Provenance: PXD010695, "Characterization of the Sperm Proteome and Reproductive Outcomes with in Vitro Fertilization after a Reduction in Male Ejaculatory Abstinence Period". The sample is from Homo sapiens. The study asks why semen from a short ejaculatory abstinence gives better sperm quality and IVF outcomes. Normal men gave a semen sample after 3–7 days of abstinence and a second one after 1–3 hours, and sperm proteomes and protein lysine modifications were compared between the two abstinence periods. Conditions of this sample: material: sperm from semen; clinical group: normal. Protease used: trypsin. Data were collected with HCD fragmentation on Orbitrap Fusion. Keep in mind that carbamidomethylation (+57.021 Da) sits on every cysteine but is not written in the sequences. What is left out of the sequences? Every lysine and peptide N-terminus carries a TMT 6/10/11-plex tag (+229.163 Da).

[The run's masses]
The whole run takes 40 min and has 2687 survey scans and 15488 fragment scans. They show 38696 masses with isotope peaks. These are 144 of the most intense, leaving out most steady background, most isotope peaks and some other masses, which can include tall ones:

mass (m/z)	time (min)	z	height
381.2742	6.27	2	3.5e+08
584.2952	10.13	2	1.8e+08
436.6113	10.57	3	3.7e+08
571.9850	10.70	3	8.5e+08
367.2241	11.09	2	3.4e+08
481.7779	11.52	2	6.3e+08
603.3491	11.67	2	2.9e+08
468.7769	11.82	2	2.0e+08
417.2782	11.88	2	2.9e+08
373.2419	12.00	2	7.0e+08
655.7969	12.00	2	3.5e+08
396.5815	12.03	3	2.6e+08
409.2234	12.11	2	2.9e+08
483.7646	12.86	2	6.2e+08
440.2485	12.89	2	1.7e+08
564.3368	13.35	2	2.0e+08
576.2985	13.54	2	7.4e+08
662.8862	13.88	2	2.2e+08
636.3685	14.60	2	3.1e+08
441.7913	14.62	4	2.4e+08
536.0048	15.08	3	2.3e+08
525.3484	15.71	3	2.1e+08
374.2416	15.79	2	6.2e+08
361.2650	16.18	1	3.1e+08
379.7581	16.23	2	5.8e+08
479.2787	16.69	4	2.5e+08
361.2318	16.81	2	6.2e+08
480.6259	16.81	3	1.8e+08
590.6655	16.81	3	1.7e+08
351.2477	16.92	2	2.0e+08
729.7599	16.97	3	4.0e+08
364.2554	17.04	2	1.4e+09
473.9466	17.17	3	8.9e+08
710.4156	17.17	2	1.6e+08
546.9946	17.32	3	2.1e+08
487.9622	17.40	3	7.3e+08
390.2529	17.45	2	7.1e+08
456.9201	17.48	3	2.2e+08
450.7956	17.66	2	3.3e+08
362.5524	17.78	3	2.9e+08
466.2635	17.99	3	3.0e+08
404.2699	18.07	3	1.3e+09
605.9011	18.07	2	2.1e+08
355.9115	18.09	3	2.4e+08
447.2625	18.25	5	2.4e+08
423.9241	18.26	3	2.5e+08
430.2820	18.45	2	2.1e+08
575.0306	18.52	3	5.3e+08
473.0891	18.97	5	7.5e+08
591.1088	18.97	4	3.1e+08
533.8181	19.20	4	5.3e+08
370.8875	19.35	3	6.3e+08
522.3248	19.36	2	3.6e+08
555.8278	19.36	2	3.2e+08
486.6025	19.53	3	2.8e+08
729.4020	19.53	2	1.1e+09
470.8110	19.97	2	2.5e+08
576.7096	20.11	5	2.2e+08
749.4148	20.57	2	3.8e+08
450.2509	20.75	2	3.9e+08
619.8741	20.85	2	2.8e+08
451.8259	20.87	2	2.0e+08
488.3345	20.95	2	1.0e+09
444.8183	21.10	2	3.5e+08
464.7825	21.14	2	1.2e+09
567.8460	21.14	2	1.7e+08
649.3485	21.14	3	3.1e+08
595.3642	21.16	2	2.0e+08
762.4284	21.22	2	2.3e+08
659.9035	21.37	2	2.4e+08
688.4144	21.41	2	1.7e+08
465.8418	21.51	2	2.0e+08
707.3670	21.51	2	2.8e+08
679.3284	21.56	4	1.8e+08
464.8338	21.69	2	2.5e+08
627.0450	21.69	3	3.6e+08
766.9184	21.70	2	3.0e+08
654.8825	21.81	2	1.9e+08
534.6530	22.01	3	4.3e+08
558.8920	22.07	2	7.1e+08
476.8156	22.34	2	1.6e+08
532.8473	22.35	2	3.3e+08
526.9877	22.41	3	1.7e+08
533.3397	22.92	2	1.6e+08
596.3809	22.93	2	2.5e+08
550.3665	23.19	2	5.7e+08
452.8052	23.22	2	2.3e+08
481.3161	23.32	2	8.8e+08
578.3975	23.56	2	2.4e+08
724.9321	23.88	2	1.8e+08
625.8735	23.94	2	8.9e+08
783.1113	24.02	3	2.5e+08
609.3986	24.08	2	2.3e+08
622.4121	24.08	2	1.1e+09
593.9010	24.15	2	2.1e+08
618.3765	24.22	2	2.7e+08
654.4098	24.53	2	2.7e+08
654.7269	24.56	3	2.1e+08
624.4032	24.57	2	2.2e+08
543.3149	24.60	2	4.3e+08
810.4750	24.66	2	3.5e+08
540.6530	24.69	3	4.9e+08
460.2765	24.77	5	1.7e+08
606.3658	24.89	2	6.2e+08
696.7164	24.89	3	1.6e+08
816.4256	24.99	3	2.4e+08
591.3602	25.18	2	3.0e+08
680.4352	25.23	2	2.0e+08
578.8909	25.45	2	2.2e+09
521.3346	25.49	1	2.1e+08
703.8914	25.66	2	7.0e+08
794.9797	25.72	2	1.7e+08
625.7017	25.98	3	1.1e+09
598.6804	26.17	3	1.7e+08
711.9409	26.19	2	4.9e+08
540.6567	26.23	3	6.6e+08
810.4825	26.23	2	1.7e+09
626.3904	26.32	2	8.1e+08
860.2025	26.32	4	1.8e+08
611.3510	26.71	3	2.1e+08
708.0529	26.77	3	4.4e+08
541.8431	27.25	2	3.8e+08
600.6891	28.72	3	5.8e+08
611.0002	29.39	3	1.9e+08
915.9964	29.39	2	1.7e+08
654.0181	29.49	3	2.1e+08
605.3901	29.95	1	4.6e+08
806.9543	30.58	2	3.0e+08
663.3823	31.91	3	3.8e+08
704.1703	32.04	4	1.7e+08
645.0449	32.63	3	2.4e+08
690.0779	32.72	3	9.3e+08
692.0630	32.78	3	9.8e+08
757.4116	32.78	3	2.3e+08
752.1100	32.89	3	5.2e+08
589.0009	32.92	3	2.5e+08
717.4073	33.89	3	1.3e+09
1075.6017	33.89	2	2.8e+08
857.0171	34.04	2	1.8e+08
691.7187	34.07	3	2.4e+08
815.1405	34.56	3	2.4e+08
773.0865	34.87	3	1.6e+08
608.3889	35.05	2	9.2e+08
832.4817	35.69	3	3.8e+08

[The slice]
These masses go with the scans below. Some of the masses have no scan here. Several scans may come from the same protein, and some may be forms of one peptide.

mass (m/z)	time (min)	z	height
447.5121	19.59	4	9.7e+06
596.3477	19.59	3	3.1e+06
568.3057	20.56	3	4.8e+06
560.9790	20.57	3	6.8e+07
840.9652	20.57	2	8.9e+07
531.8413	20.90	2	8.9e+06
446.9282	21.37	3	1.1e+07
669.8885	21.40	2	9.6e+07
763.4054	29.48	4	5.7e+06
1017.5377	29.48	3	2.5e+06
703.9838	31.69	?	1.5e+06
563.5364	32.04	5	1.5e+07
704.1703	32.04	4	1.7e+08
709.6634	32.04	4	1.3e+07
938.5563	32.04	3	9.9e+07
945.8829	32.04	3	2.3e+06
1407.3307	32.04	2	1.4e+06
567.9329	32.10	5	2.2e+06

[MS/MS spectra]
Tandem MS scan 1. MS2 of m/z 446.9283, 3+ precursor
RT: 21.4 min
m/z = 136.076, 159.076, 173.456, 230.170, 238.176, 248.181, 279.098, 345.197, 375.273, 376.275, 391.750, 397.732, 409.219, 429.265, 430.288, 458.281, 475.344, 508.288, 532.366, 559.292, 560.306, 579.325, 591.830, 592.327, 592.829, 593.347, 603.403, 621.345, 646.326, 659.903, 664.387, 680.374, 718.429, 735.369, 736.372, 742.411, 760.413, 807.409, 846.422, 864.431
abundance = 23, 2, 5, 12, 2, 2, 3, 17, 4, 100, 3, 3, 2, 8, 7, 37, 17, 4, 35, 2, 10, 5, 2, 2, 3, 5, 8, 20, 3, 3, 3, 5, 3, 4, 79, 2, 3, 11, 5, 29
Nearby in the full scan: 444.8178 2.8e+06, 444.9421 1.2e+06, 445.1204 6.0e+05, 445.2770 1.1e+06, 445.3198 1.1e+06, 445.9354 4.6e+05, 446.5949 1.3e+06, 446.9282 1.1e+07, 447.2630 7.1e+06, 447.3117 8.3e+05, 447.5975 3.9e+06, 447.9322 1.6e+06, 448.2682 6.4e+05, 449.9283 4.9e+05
Peak assignments: 136.076 -> imm(Y), 230.170 -> intact tag, 238.176 -> y2^2+, 279.098 -> int(YD), 345.197 -> b1, 376.275 -> y1, 430.288 -> a2, 458.281 -> b2, 475.344 -> y2, 532.366 -> y3, 593.347 -> a3, 603.403 -> y4, 621.345 -> b3, 718.429 -> y5, 736.372 -> b4, 807.409 -> b5, 846.422 -> b6-H2O, 864.431 -> b6
Best match: DLYDAGVK (firm, 99%)
From: Annexin A2 (ANXA2, P07355) (or a close relative)

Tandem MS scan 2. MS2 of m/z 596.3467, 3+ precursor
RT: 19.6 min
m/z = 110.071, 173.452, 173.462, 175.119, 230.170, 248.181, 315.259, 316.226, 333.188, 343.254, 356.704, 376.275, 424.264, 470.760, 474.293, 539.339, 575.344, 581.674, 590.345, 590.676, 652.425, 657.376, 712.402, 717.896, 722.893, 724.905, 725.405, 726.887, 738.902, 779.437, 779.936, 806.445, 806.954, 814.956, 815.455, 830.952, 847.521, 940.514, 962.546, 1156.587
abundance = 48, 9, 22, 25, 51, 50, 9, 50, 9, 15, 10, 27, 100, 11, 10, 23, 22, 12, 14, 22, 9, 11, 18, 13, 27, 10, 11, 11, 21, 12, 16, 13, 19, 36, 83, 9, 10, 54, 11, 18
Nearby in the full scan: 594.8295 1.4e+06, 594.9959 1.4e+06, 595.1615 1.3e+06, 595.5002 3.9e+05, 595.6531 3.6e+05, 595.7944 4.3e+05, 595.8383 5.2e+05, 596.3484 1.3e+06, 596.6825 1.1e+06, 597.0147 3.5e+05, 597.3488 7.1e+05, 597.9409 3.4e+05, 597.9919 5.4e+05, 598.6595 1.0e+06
Peak assignments: 110.071 -> imm(H), 175.119 -> y1, 230.170 -> intact tag, 315.259 -> a1, 316.226 -> y3^2+, 343.254 -> b1, 356.704 -> b4^2+, 424.264 -> y5^2+, 470.760 -> b6^2+, 474.293 -> b2, 575.344 -> b3, 590.345 -> precursor-H2O^3+, 590.676 -> precursor-NH3^3+, 657.376 -> y9^2+, 712.402 -> b4, 722.893 -> y10^2+, 806.954 -> b10^2+, 847.521 -> y5, 940.514 -> b6, 962.546 -> y6, 1156.587 -> b8
Best match: LMTHLDTDVKR (firm, 99%)
From: Chaperone Ric-8A (RIC8A, Q9NPQ8)

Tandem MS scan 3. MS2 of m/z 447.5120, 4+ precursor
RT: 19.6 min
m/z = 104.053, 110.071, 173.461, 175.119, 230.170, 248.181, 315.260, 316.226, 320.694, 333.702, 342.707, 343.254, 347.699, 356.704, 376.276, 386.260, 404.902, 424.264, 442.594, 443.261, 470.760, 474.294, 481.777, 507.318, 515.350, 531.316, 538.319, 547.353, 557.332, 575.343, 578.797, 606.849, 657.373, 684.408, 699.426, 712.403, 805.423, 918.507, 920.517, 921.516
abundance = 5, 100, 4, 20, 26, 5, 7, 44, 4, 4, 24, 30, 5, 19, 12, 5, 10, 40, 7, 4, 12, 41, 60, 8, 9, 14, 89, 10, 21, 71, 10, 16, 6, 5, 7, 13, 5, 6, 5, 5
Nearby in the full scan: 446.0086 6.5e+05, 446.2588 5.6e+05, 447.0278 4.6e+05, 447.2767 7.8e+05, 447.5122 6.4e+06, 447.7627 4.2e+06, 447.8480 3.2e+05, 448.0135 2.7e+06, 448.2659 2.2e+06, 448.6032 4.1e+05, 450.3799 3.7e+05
Same neutral mass as scan 2, in a different charge state and at about the same time. The peaks in common include that scan's b3, b4, b4^2+, b6^2+, y1, y3^2+, y5^2+ and y9^2+.
Peak assignments: 104.053 -> imm(M), 110.071 -> imm(H), 175.119 -> y1, 230.170 -> intact tag, 315.260 -> a1, 316.226 -> y3^2+, 343.254 -> b1, 347.699 -> b4-H2O^2+, 356.704 -> b4^2+, 404.902 -> y8^3+, 424.264 -> y5^2+, 470.760 -> b6^2+, 474.294 -> b2, 481.777 -> y6^2+, 515.350 -> y2-NH3, 538.319 -> y7^2+, 547.353 -> a3, 557.332 -> b3-H2O, 575.343 -> b3, 578.797 -> b8^2+, 606.849 -> y8^2+, 657.373 -> y9^2+, 684.408 -> a4, 712.403 -> b4
Best match: LMTHLDTDVKR (firm, 99%)
From: Chaperone Ric-8A (RIC8A, Q9NPQ8)

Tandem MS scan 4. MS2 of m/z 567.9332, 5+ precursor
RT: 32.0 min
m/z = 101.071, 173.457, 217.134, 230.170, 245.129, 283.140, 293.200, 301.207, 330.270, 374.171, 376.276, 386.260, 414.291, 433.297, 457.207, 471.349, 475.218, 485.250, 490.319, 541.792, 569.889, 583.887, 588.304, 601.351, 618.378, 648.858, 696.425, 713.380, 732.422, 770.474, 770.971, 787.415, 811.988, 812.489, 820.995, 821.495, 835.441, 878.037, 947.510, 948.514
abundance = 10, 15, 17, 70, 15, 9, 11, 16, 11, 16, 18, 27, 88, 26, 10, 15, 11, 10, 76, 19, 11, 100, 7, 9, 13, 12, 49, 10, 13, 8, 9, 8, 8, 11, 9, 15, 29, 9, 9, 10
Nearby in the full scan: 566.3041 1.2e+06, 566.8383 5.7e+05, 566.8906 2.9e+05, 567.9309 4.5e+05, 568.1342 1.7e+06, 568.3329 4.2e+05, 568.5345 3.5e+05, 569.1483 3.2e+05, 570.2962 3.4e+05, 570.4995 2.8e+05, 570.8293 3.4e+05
Peak assignments: no assignments
Best match: unknown

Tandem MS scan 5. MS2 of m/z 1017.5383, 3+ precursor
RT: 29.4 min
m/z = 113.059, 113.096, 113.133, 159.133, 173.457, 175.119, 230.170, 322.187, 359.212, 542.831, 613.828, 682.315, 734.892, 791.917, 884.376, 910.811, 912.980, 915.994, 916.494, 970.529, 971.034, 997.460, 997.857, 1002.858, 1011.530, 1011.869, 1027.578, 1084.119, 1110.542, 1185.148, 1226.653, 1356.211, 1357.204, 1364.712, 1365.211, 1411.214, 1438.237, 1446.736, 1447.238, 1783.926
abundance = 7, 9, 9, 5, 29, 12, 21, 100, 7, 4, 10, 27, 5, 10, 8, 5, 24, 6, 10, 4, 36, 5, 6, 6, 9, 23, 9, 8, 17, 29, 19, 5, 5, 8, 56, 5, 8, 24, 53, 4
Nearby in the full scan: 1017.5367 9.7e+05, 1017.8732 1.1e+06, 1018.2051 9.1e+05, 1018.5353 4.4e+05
Peak assignments: 175.119 -> y1, 230.170 -> intact tag, 322.187 -> y2, 359.212 -> b1, 613.828 -> b6^2+, 682.315 -> y6, 734.892 -> b8^2+, 791.917 -> y12^2+, 884.376 -> y8, 912.980 -> y14^2+, 971.034 -> b10^2+, 997.460 -> y9, 1011.530 -> precursor-H2O^3+, 1011.869 -> precursor-NH3^3+, 1027.578 -> b11^2+, 1084.119 -> b12^2+, 1110.542 -> y10, 1185.148 -> b14^2+, 1226.653 -> b6, 1356.211 -> b18-H2O^2+, 1365.211 -> b18^2+
Best match: EMYKTDLEKDIISDTSGDFR (good, 90%)
From: Annexin A2 (ANXA2, P07355) (or a close relative)

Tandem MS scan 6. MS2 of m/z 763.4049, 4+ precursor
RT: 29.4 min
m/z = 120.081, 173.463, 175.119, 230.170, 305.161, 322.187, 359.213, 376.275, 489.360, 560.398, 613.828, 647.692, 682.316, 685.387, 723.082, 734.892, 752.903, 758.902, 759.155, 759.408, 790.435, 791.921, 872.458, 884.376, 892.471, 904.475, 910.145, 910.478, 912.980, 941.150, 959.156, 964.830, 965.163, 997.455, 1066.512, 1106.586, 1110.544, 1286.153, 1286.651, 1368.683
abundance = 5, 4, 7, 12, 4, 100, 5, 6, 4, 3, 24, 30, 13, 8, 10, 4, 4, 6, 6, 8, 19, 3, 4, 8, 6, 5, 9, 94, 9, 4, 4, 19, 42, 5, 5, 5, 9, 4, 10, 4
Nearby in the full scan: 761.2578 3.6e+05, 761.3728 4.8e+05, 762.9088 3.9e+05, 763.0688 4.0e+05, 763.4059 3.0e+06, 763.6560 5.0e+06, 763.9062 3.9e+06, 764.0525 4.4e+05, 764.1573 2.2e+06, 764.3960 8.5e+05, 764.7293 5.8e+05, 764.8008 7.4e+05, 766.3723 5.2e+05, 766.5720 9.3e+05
The same neutral mass as scan 5, at another charge and at about the same time. The peaks in common include scan 5's y1, y2, y6, y8, y9, y10, y12^2+ and y14^2+.
Peak assignments: 120.081 -> imm(F), 175.119 -> y1, 230.170 -> intact tag, 305.161 -> y2-NH3, 322.187 -> y2, 359.213 -> b1, 613.828 -> b6^2+, 647.692 -> b10^3+, 682.316 -> y6, 685.387 -> b11^3+, 723.082 -> b12^3+, 734.892 -> b8^2+, 758.902 -> precursor-H2O^4+, 759.155 -> precursor-NH3^4+, 759.408 -> precursor-NH3^4+ isotope, 790.435 -> b14^3+, 791.921 -> y12^2+, 884.376 -> y8, 904.475 -> y14-NH3^2+, 910.478 -> b18^3+, 912.980 -> y14^2+, 997.455 -> y9, 1110.544 -> y10
Best match: EMYKTDLEKDIISDTSGDFR (good, 90%)
From: Annexin A2 (ANXA2, P07355) (or a close relative)

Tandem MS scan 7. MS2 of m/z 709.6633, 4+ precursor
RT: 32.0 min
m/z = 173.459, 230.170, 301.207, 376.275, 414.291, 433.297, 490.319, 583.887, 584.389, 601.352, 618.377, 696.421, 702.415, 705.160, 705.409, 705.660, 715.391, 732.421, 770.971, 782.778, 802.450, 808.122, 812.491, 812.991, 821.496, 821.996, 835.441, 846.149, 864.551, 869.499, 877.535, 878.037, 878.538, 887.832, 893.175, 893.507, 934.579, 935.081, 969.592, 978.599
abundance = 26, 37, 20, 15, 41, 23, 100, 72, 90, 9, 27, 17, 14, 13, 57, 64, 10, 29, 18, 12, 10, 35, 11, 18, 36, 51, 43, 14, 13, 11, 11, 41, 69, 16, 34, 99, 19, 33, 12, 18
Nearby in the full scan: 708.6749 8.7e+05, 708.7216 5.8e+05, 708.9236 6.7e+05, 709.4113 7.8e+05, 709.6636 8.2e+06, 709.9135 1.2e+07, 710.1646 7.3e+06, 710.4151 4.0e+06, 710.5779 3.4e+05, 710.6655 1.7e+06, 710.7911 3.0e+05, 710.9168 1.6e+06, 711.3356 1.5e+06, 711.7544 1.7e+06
Peak assignments: 230.170 -> intact tag, 301.207 -> b1, 376.275 -> y1, 414.291 -> b2, 433.297 -> y2, 490.319 -> y3, 583.887 -> b7^2+, 584.389 -> b7^2+ isotope, 601.352 -> y4-NH3, 618.377 -> y4, 696.421 -> b5, 705.160 -> precursor-H2O^4+, 705.409 -> precursor-NH3^4+, 705.660 -> precursor-NH3^4+ isotope, 715.391 -> y5-NH3, 732.421 -> y5, 808.122 -> y18^3+, 835.441 -> y13^2+
Best match: ALPGQLKPFETLLSQNQGGK + a sodium ion in place of a proton (+21.982 Da) (site open) (tentative, 40%); alternatively something else (tentative, 60%)
From: Glutathione S-transferase P (GSTP1, P09211), if the peptide is right

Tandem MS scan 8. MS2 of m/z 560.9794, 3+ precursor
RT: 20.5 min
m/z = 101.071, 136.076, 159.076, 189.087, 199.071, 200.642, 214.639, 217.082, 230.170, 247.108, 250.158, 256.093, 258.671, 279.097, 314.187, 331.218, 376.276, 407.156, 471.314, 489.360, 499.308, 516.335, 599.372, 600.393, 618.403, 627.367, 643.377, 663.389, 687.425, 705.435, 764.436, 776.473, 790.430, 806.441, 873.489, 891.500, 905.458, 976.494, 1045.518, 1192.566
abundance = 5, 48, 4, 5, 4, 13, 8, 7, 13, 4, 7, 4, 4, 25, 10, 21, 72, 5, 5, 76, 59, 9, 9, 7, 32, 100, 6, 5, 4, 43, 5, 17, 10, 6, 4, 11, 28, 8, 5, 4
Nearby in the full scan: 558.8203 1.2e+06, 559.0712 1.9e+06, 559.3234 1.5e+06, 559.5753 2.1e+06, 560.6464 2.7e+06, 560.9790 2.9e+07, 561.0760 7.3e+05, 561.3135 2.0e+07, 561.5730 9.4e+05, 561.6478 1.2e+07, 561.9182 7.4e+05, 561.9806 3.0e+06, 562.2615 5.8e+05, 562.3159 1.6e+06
Peak assignments: 101.071 -> imm(Q), 136.076 -> imm(Y), 159.076 -> int(AS), 189.087 -> int(SE-CO), 199.071 -> int(SE-H2O), 217.082 -> int(SE), 230.170 -> intact tag, 279.097 -> int(YD), 331.218 -> b1, 376.276 -> y1, 407.156 -> int(QYD), 471.314 -> a3, 489.360 -> y2, 499.308 -> b3, 599.372 -> a4, 600.393 -> y3-H2O, 618.403 -> y3, 627.367 -> b4, 687.425 -> y4-H2O, 705.435 -> y4, 776.473 -> y5, 790.430 -> b5, 873.489 -> y6-H2O, 891.500 -> y6, 905.458 -> b6, 976.494 -> b7, 1045.518 -> b8-H2O, 1192.566 -> b9
Best match: TPAQYDASELK (firm, 99%)
From: Annexin A2 (ANXA2, P07355) (or a close relative)

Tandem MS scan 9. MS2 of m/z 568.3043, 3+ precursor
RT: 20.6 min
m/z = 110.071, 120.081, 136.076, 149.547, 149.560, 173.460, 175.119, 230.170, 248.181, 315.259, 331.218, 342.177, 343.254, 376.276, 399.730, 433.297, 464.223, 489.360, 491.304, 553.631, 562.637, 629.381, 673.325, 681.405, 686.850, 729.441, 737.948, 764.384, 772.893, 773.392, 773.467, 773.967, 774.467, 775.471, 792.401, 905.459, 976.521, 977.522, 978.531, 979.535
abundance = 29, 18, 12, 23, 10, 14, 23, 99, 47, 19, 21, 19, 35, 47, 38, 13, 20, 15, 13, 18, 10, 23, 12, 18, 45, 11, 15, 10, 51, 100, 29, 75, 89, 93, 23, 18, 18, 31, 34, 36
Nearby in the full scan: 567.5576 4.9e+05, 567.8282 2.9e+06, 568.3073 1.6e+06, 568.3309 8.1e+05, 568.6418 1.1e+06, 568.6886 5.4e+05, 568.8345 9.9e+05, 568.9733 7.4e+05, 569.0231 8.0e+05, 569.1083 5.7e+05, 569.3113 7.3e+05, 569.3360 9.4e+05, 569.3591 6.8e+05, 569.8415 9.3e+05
Peak assignments: no assignments
Best match: unassigned

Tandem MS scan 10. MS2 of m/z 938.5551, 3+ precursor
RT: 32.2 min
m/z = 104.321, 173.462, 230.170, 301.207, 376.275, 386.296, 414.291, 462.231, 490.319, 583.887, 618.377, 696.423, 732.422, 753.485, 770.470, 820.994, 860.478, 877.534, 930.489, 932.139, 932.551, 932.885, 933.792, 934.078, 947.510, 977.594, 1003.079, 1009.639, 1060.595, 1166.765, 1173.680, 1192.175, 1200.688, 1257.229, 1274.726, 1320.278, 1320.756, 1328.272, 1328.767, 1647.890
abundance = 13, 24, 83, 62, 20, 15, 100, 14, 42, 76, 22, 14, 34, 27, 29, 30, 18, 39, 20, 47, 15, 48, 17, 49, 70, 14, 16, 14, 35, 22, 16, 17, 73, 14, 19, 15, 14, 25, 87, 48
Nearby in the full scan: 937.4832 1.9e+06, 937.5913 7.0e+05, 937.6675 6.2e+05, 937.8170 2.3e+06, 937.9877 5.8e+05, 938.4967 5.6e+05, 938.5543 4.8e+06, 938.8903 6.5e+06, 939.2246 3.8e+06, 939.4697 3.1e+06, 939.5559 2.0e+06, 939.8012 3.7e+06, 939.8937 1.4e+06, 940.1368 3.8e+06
Peak assignments: 230.170 -> intact tag, 301.207 -> b1, 376.275 -> y1, 386.296 -> a2, 414.291 -> b2, 490.319 -> y3, 583.887 -> b7^2+, 618.377 -> y4, 696.423 -> b5, 732.422 -> y5, 753.485 -> int(PGQLK), 770.470 -> b10^2+, 820.994 -> b11^2+, 860.478 -> y6, 877.534 -> b12^2+, 930.489 -> y7-NH3, 932.551 -> precursor-H2O^3+, 932.885 -> precursor-NH3^3+, 934.078 -> b13^2+, 947.510 -> y7, 977.594 -> b14^2+, 1003.079 -> y14^2+, 1060.595 -> y8, 1166.765 -> b7, 1173.680 -> y9, 1192.175 -> y18-NH3^2+, 1200.688 -> y18^2+, 1257.229 -> y19^2+, 1274.726 -> y10, 1647.890 -> y13
Best match: ALPGQLKPFETLLSQNQGGK (firm, 99%)
From: Glutathione S-transferase P (GSTP1, P09211)

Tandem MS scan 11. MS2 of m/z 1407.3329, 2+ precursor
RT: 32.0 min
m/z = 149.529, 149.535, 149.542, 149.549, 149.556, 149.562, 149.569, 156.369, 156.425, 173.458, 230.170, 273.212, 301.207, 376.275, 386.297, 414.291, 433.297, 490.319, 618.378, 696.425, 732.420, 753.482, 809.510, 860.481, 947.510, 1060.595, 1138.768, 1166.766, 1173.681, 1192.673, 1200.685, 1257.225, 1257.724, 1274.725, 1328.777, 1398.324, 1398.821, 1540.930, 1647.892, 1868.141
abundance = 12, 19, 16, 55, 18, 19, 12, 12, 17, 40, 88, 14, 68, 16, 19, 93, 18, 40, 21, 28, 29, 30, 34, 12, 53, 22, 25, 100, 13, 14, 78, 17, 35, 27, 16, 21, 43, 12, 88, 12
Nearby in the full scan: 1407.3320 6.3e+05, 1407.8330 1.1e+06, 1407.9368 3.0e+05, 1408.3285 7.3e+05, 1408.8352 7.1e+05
The same neutral mass as scan 10, at another charge and at about the same time. Recurring here: that scan's y6, y7, y8, y9, y10, y13, y18^2+ and y19^2+.
Peak assignments: 230.170 -> intact tag, 273.212 -> a1, 301.207 -> b1, 376.275 -> y1, 386.297 -> a2, 414.291 -> b2, 433.297 -> y2, 490.319 -> y3, 618.378 -> y4, 696.425 -> b5, 732.420 -> y5, 753.482 -> int(PGQLK), 809.510 -> b6, 860.481 -> y6, 947.510 -> y7, 1060.595 -> y8, 1138.768 -> a7, 1166.766 -> b7, 1173.681 -> y9, 1200.685 -> y18^2+, 1257.225 -> y19^2+, 1257.724 -> y19^2+ isotope, 1274.725 -> y10, 1398.324 -> precursor-H2O^2+, 1398.821 -> precursor-NH3^2+, 1647.892 -> y13
Best match: ALPGQLKPFETLLSQNQGGK (firm, 99%)
From: Glutathione S-transferase P (GSTP1, P09211)

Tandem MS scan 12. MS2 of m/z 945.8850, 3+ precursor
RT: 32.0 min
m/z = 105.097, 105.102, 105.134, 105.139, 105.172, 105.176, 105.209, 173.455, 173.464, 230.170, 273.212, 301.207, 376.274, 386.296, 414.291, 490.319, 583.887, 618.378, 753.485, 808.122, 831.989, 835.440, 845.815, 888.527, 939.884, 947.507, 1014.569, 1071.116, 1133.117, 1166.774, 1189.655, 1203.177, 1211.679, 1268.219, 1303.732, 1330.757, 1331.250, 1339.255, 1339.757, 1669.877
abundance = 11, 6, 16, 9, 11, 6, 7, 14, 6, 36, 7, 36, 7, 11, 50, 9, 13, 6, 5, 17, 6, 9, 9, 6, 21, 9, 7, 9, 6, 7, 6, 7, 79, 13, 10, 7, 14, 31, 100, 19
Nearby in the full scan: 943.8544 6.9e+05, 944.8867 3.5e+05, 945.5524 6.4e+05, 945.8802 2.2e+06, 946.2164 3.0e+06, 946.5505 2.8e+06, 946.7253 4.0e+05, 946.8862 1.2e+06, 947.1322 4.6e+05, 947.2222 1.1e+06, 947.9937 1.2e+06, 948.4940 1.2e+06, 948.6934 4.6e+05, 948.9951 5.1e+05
Peak assignments: 230.170 -> intact tag, 273.212 -> a1, 301.207 -> b1, 376.274 -> y1, 386.296 -> a2, 414.291 -> b2, 490.319 -> y3, 583.887 -> b7^2+, 618.378 -> y4, 753.485 -> int(PGQLK), 808.122 -> y18^3+, 831.989 -> b11^2+, 835.440 -> y13^2+, 845.815 -> y19^3+, 888.527 -> b12^2+, 939.884 -> precursor-H2O^3+, 947.507 -> y7, 1166.774 -> b7, 1211.679 -> y18^2+, 1268.219 -> y19^2+, 1669.877 -> y13
Best match: ALPGQLKPFETLLSQNQGGK and a sodium ion in place of a proton (+21.982 Da), position not fixed by the fragments (tentative, 40%); alternatively something else (tentative, 60%)
From: Glutathione S-transferase P (GSTP1, P09211), if the peptide is right

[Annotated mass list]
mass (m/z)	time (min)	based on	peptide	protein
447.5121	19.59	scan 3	LMTHLDTDVKR	RIC8A
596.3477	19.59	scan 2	LMTHLDTDVKR	RIC8A
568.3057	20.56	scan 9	unknown	-
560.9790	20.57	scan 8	TPAQYDASELK	ANXA2 (or a close relative)
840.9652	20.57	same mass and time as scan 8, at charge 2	TPAQYDASELK	ANXA2 (or a close relative)
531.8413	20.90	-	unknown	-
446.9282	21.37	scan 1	DLYDAGVK	ANXA2 (or a close relative)
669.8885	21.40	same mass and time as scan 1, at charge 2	DLYDAGVK	ANXA2 (or a close relative)
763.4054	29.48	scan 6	EMYKTDLEKDIISDTSGDFR	ANXA2 (or a close relative)
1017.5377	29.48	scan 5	EMYKTDLEKDIISDTSGDFR	ANXA2 (or a close relative)
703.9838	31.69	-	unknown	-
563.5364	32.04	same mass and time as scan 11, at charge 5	ALPGQLKPFETLLSQNQGGK	GSTP1
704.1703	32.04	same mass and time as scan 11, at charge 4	ALPGQLKPFETLLSQNQGGK	GSTP1
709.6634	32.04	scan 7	ALPGQLKPFETLLSQNQGGK with a sodium ion in place of a proton (+21.982 Da) (unlocalised) (only a guess)	GSTP1, if the peptide is right
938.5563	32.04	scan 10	ALPGQLKPFETLLSQNQGGK	GSTP1
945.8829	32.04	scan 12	ALPGQLKPFETLLSQNQGGK with a sodium ion in place of a proton (+21.982 Da); the site is not settled (only a guess)	GSTP1, if the peptide is right
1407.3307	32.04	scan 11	ALPGQLKPFETLLSQNQGGK	GSTP1
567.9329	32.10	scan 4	unknown	-

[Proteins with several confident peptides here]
- Scans 1, 5, 6 and 8: 3 peptides of Annexin A2 (ANXA2, P07355). These scans cover residues 105-115, 149-168 and 197-204 of its 339 residues. Each could also come from a close relative.